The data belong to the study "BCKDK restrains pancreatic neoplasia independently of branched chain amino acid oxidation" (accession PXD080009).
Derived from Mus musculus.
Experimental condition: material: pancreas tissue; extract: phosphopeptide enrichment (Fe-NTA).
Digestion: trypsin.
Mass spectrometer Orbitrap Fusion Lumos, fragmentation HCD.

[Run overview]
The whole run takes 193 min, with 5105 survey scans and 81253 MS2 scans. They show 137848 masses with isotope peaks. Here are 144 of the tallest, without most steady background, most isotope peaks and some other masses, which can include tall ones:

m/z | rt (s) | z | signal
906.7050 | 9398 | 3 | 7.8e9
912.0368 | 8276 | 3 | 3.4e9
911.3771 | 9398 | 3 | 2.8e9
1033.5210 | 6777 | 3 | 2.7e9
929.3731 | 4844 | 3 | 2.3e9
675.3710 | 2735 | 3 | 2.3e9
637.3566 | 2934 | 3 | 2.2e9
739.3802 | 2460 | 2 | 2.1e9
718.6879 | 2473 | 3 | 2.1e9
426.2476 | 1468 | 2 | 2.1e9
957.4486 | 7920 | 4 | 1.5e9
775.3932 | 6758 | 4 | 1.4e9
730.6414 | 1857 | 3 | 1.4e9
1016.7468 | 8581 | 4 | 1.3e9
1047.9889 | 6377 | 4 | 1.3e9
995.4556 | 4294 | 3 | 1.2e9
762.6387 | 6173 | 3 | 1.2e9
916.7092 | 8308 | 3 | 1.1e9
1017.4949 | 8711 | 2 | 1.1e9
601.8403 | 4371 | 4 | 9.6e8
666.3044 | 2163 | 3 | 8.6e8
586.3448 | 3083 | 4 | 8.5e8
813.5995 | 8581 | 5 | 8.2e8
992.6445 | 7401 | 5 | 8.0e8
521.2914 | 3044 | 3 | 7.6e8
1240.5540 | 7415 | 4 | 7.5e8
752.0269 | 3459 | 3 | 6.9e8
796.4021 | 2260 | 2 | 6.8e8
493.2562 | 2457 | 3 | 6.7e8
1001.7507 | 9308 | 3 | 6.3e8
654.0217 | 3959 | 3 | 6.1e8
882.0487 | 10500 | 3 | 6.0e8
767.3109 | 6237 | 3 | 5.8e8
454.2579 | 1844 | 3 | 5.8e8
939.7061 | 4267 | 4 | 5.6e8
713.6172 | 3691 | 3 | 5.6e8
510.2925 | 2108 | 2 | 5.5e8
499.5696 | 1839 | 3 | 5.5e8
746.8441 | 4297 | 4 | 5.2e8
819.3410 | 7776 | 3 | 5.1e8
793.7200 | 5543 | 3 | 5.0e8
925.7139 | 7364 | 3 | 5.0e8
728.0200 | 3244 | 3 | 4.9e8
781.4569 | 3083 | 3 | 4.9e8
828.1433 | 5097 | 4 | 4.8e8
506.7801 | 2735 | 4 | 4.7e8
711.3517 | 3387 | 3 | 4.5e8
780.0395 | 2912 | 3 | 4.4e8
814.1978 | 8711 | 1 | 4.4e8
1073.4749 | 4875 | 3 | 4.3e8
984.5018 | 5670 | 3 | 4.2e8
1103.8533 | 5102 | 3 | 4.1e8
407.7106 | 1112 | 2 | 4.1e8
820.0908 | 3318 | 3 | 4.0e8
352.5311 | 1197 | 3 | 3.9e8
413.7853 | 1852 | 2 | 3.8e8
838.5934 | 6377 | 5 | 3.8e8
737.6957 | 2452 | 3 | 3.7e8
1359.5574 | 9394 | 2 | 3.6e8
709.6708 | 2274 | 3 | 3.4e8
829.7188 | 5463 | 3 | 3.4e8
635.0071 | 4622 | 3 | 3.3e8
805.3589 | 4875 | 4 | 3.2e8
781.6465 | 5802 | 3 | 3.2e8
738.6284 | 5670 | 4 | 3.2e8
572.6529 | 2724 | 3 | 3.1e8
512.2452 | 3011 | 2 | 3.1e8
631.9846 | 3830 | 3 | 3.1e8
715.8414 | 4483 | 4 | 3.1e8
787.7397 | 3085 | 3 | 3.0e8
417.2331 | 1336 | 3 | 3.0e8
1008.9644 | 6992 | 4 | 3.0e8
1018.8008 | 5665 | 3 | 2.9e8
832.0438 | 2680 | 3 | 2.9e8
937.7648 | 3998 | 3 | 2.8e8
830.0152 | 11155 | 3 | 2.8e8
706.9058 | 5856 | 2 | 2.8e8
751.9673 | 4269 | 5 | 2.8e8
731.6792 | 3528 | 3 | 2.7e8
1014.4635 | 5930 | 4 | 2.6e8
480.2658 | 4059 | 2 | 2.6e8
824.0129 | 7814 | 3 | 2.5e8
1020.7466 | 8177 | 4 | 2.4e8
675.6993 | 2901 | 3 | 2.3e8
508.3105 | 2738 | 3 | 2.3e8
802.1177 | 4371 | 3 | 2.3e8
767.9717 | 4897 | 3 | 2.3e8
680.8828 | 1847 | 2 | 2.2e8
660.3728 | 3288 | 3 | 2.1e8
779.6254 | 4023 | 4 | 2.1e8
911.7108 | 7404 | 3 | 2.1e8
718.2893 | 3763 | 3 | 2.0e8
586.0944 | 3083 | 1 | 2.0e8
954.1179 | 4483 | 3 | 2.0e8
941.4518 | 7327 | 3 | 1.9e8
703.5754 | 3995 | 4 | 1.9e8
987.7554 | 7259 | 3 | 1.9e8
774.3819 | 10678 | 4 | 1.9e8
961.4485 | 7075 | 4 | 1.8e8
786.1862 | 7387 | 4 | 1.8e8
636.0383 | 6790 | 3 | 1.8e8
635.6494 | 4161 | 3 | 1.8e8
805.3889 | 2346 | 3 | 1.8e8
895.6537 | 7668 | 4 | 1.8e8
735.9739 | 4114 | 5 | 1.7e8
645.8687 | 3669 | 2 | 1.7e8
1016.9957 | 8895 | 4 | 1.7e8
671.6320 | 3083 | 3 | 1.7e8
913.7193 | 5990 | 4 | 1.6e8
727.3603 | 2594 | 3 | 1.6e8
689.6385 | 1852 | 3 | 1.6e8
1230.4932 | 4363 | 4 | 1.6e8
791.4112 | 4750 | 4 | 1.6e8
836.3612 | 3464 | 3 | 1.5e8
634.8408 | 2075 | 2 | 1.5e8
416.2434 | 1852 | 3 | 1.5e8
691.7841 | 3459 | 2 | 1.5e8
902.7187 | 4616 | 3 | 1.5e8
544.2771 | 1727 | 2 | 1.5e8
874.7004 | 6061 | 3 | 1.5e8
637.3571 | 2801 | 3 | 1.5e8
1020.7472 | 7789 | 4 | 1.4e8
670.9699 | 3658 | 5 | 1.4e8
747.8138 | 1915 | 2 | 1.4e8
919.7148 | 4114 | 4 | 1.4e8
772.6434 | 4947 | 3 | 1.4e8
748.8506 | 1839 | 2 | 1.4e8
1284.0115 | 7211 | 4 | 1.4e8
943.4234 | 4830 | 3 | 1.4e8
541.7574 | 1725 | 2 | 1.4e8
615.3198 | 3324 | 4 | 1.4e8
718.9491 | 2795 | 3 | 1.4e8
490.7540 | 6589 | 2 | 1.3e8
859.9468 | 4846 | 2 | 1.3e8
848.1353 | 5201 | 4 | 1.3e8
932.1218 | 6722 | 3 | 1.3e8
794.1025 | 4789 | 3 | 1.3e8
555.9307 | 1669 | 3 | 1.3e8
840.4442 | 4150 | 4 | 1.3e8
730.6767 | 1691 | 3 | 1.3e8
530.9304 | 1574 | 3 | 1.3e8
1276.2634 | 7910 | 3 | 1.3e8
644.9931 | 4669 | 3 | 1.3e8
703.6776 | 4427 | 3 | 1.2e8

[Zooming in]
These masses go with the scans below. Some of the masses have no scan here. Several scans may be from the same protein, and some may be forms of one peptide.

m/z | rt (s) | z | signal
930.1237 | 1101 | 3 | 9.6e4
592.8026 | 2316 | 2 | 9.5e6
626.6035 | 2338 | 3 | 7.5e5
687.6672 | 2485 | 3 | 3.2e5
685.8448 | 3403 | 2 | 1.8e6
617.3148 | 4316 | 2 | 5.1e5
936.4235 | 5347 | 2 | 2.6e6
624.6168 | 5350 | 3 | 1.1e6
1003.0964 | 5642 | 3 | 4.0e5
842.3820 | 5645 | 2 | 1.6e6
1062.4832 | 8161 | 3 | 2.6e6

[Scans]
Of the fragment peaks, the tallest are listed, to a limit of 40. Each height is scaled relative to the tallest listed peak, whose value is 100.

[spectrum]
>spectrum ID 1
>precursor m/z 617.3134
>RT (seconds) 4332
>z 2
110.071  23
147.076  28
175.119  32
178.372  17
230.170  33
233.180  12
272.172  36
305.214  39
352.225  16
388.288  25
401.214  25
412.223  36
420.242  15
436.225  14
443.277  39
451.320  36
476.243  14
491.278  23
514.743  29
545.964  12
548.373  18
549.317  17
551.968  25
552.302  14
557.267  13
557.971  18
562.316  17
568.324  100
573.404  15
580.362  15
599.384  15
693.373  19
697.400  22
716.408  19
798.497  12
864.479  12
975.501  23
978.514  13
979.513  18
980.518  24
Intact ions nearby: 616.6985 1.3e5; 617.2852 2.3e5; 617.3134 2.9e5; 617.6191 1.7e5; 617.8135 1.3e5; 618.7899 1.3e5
Peaks accounted for: y1 +R (175.119), y2 +P (272.172), b1 +[TMTpro]-D (420.242), y6-H3PO4 (716.408), b5-H3PO4 (864.479), parent-H3PO4^2 (568.324), intact tag (305.214)
Best match: [TMTpro]-DVYLS[Phospho]PR - low
Protein: RNA binding motif protein, X-linked-like-1 (Rbmxl1, Q91VM5) (or a close relative), if the peptide is right

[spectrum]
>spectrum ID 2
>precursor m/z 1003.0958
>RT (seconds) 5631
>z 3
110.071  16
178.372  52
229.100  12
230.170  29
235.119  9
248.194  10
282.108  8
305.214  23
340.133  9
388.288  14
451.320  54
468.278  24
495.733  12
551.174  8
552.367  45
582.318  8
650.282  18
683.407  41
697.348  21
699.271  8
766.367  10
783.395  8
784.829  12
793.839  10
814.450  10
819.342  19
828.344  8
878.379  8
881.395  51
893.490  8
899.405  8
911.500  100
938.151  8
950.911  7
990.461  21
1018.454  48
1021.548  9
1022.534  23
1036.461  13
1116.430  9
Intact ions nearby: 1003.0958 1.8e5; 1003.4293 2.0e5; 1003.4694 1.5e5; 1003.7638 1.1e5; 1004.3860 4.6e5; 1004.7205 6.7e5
Peaks accounted for: y1 +K[TMTpro] (451.320), y2 +T (552.367), y3 +M (683.407), y4 +M (814.450), y5 +P (911.500), b1 +[TMTpro]-Y (468.278), b3 +GG (582.318), b4 +D (697.348), b7 +S[Phospho]DH (1116.430), y5-H2O (893.490), y6-H2O (1021.548), y6-NH3 (1022.534), b5-H3PO4 (766.367), b6-H3PO4 (881.395), b7-H3PO4 (1018.454), b10-H3PO4^2 (699.271), internal PM (229.100), internal HP (235.119), H immonium (110.071), intact tag (305.214)
Best match: [TMTpro]-YGGDS[Phospho]DHPS[Phospho]DGETSVQPMMTK[TMTpro] - moderate; or [TMTpro]-YGGDSDHPS[Phospho]DGETS[Phospho]VQPMMTK[TMTpro] - very low; or [TMTpro]-YGGDS[Phospho]DHPSDGETS[Phospho]VQPMMTK[TMTpro] - very low
Protein: Microprocessor complex subunit DGCR8 (Dgcr8, Q9EQM6)

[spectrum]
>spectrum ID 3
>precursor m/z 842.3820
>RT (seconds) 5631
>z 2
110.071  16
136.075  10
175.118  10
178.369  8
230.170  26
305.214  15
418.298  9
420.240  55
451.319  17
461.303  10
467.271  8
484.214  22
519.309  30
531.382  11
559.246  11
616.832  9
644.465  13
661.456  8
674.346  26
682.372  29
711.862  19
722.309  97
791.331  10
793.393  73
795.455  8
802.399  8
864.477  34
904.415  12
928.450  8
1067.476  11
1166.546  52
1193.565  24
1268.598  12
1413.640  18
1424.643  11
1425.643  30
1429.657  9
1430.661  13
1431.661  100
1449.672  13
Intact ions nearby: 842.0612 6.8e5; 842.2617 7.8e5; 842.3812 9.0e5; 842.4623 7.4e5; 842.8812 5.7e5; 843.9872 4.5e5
Peaks accounted for: y6 (722.309), b1 +[TMTpro]-D (420.240), b2 +V (519.309), b3 +Y (682.372), b4 +L (795.455), y7-H3PO4 (791.331), y8-H3PO4 (904.415), y9-H3PO4 (1067.476), y10-H3PO4 (1166.546), b5-H3PO4 (864.477), b8-H3PO4^2 (616.832), b9-H3PO4^2 (674.346), parent-H3PO4^2 (793.393), internal PRDD (484.214), Y immonium (136.075), intact tag (305.214)
Best match: [TMTpro]-DVYLS[Phospho]PRDDGY - very high
Protein: RNA binding motif protein, X-linked-like-1 (Rbmxl1, Q91VM5) (or a close relative)

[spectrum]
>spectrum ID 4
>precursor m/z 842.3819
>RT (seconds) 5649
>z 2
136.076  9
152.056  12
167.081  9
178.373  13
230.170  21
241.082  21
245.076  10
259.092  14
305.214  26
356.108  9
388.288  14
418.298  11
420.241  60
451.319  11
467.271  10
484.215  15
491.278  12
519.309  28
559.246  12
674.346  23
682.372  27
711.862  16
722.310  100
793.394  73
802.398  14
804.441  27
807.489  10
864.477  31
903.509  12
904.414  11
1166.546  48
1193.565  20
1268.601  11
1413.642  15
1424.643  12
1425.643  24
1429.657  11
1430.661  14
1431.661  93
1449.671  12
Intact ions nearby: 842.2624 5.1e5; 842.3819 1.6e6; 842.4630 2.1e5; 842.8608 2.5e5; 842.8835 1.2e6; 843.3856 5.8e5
Same precursor as scan 3 and at about the same time. Shared peaks include that scan's b1, b2, b3 and y6.
Peaks accounted for: y6 (722.310), b1 +[TMTpro]-D (420.241), b2 +V (519.309), b3 +Y (682.372), y8-H3PO4 (904.414), y10-H3PO4 (1166.546), b5-H3PO4 (864.477), b9-H3PO4^2 (674.346), parent-H3PO4^2 (793.394), internal PRDD (484.215), Y immonium (136.076), intact tag (305.214)
Best match: [TMTpro]-DVYLS[Phospho]PRDDGY - very high
Protein: RNA binding motif protein, X-linked-like-1 (Rbmxl1, Q91VM5) (or a close relative)

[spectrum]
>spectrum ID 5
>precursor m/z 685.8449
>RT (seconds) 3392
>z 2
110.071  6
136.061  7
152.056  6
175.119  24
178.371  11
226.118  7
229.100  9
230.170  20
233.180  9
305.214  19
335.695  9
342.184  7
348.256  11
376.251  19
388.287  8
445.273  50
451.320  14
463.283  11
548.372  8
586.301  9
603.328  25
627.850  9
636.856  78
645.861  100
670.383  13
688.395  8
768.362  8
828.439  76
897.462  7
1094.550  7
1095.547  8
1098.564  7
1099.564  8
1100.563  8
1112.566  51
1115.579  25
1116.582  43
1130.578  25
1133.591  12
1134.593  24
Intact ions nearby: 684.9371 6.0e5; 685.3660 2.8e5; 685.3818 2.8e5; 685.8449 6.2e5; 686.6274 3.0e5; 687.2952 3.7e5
Peaks accounted for: y1 +R (175.119), y5 (603.328), y7 +PQ (828.439), b1 +[TMTpro]-A (376.251), b4 +S[Phospho]PQ (768.362), y5-NH3 (586.301), y8-H3PO4 (897.462), b2-H3PO4 (445.273), b4-H3PO4 (670.383), a1 (348.256), parent-H3PO4^2 (636.856), internal PMI (342.184), intact tag (305.214)
Best match: [TMTpro]-AS[Phospho]PQPMISR - very high
Protein: SLAIN motif-containing protein 2 (Slain2, Q8CI08)

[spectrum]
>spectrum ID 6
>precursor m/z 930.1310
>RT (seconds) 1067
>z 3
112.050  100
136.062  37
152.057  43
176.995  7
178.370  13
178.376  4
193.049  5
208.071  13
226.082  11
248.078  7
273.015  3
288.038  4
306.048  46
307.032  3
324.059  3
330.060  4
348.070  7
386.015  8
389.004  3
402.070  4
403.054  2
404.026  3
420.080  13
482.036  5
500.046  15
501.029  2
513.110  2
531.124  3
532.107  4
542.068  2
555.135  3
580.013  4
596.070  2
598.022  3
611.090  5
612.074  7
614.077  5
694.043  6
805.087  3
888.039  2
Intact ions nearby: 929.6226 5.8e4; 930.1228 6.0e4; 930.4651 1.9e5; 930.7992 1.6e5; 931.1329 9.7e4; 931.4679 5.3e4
Peaks accounted for: no ion series assigned
Best match: unassigned

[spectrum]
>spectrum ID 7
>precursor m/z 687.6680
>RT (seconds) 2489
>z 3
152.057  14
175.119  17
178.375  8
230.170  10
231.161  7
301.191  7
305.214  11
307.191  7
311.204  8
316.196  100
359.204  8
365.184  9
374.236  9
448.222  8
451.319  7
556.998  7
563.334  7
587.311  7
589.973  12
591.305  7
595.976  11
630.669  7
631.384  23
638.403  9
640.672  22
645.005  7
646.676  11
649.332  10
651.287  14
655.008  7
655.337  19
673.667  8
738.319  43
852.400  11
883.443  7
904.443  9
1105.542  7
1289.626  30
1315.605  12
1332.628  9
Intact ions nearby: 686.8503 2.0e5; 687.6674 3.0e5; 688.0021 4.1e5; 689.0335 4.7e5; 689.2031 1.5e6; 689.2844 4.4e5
Peaks accounted for: y1 +R (175.119), y7 (651.287), y8 +S (738.319), b1^2 +[TMTpro]-R (231.161), b3^2 +ST[Phospho] (365.184), b3-H3PO4 (631.384), b3-H3PO4^2 (316.196), b5-H2O^2 (448.222), intact tag (305.214)
Best match: [TMTpro]-RST[Phospho]PSGPVRSSSGMGGR as its M+1 isotope - low; or [TMTpro]-RS[Phospho]TPSGPVRSSSGMGGR as its M+1 isotope - very low
Protein: RNA binding motif protein, X-linked-like-1 (Rbmxl1, Q91VM5), if the peptide is right

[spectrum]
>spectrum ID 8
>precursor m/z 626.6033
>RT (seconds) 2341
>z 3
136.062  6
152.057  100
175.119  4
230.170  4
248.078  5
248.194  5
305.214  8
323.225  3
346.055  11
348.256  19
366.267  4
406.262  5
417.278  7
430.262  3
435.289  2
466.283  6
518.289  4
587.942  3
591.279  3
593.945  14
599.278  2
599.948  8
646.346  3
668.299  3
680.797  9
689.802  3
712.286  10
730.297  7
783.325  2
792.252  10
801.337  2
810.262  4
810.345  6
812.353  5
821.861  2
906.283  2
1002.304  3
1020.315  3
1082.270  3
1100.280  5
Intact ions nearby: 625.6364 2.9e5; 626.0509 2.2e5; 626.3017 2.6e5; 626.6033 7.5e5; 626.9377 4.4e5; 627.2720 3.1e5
Peaks accounted for: y1 +R (175.119), y5 (599.278), y7 +DS (801.337), y6-H2O (668.299), y7-H2O (783.325), y13-H3PO4^2 (680.797), b9-H3PO4^2 (591.279), parent-H3PO4^3 (593.945), intact tag (305.214)
Best match: [TMTpro]-DGYGGS[Phospho]RDSYSSSR - low; or [TMTpro]-DGYGGSRDS[Phospho]YSSSR - low
Protein: RNA binding motif protein, X-linked-like-1 (Rbmxl1, Q91VM5) (or a close relative)

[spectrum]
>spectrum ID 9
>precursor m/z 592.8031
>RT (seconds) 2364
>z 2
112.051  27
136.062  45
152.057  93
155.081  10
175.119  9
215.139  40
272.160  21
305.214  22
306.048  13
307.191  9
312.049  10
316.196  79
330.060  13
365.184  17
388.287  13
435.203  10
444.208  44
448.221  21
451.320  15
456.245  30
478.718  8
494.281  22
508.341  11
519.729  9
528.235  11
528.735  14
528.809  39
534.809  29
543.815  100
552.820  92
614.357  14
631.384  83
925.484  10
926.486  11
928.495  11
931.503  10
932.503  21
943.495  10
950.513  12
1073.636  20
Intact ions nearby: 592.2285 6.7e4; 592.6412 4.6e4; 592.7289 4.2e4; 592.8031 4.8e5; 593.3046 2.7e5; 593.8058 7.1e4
Peaks accounted for: y2 +PV (215.139), y3 +G (272.160), y5 +PS (456.245), b3-H3PO4 (631.384), b5-H2O^2 (448.221), parent-H3PO4^2 (543.815), intact tag (305.214)
Best match: [TMTpro]-RST[Phospho]PSGPV - low; or [TMTpro]-RS[Phospho]TPSGPV - very low
Protein: RNA binding motif protein, X-linked-like-1 (Rbmxl1, Q91VM5), if the peptide is right

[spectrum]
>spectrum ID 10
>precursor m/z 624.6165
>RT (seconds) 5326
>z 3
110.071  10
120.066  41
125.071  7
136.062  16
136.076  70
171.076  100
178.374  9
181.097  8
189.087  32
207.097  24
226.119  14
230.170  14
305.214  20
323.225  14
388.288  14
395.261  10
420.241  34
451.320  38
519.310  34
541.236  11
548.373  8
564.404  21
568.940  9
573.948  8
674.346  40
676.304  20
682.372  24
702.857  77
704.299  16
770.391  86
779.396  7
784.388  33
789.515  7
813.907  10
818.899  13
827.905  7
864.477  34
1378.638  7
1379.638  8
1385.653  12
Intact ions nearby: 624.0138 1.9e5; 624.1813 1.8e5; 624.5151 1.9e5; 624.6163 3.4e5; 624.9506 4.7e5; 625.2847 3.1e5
Against scan 3, this peptide measures about 188.08 Da heavier. Recurring here: scan 3's b1, b2 and b3.
Peaks accounted for: y1 +T (120.066), y2 +S (207.097), b1 +[TMTpro]-D (420.241), b2 +V (519.310), b3 +Y (682.372), y2-H2O (189.087), b5-H3PO4 (864.477), b9-H3PO4^2 (674.346), b10-H3PO4^2 (702.857), b11-H3PO4^2 (784.388), b12-H3PO4^2 (827.905), internal PRDDG (541.236), internal PRDDGY (704.299), Y immonium (136.076), intact tag (305.214)
Best match: [TMTpro]-DVYLS[Phospho]PRDDGYST - very high
Protein: RNA binding motif protein, X-linked-like-1 (Rbmxl1, Q91VM5) (or a close relative)

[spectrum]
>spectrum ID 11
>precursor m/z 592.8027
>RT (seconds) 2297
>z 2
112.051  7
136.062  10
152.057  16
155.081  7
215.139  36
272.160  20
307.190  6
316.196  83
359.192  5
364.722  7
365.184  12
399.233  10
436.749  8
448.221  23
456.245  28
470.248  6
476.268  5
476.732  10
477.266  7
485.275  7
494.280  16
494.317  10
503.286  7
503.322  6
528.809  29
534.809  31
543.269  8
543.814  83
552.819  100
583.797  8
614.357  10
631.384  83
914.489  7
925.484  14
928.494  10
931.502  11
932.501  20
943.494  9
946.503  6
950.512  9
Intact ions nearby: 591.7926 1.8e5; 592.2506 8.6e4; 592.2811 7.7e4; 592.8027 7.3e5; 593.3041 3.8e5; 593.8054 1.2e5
Peaks accounted for: y2 +PV (215.139), y3 +G (272.160), y4 +S (359.192), y5 +P (456.245), b3-H3PO4 (631.384), b4-H3PO4^2 (364.722), b5-H2O^2 (448.221), b6-H3PO4^2 (436.749), b6-H2O^2 (476.732), b7-H3PO4^2 (485.275), parent-H3PO4^2 (543.814), parent-H2O^2 (583.797), internal GP (155.081)
Best match: [TMTpro]-RST[Phospho]PSGPV - moderate; or [TMTpro]-RS[Phospho]TPSGPV - very low
Protein: RNA binding motif protein, X-linked-like-1 (Rbmxl1, Q91VM5)

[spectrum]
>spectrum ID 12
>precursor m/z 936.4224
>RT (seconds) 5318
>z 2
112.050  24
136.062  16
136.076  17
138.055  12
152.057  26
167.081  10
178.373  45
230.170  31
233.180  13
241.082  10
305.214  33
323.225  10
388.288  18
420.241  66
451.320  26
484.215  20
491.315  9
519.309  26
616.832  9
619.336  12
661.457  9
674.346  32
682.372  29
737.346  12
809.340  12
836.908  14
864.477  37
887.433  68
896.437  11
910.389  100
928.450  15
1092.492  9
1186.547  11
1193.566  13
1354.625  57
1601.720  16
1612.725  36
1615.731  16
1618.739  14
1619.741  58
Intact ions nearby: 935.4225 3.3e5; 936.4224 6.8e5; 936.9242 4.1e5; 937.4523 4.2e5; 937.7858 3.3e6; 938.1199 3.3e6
The same neutral mass as scan 10, in a different charge state and at about the same time. Shared peaks include scan 10's b1, b2 and b3.
Peaks accounted for: y8 (910.389), b1 +[TMTpro]-D (420.241), b2 +V (519.309), b3 +Y (682.372), y10-H3PO4 (1092.492), y12-H3PO4 (1354.625), b5-H3PO4 (864.477), b8-H3PO4^2 (616.832), b9-H3PO4^2 (674.346), a2 (491.315), parent-H3PO4^2 (887.433), internal PRDD (484.215), Y immonium (136.076), intact tag (305.214)
Best match: [TMTpro]-DVYLS[Phospho]PRDDGYST - very high
Protein: RNA binding motif protein, X-linked-like-1 (Rbmxl1, Q91VM5) (or a close relative)

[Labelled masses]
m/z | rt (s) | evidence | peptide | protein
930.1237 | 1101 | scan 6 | not assigned | -
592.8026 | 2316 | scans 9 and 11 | [TMTpro]-RST[Phospho]PSGPV (site uncertain) | Rbmxl1
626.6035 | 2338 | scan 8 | [TMTpro]-DGYGGS[Phospho]RDSYSSSR (site uncertain) | Rbmxl1 (or a close relative)
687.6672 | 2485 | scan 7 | [TMTpro]-RST[Phospho]PSGPVRSSSGMGGR as its M+1 isotope (only a guess) | Rbmxl1, if the peptide is right
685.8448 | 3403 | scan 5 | [TMTpro]-AS[Phospho]PQPMISR | Slain2
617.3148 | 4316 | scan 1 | [TMTpro]-DVYLS[Phospho]PR (only a guess) | Rbmxl1 (or a close relative), if the peptide is right
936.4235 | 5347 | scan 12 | [TMTpro]-DVYLS[Phospho]PRDDGYST | Rbmxl1 (or a close relative)
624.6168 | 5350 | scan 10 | [TMTpro]-DVYLS[Phospho]PRDDGYST | Rbmxl1 (or a close relative)
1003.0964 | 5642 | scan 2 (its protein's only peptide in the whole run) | [TMTpro]-YGGDS[Phospho]DHPS[Phospho]DGETSVQPMMTK[TMTpro] (site uncertain) | Dgcr8 (rests on one peptide)
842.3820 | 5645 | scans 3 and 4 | [TMTpro]-DVYLS[Phospho]PRDDGY | Rbmxl1 (or a close relative)
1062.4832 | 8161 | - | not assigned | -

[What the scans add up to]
- Scans 3, 4, 8, 10, 11 and 12: 4 peptides of RNA binding motif protein, X-linked-like-1 (Rbmxl1, Q91VM5). These scans cover residues 161-168, 201-213 and 315-328 of its 388 residues. 3 of the peptides could also come from a close relative. Scans 1, 7 and 9 may belong here too.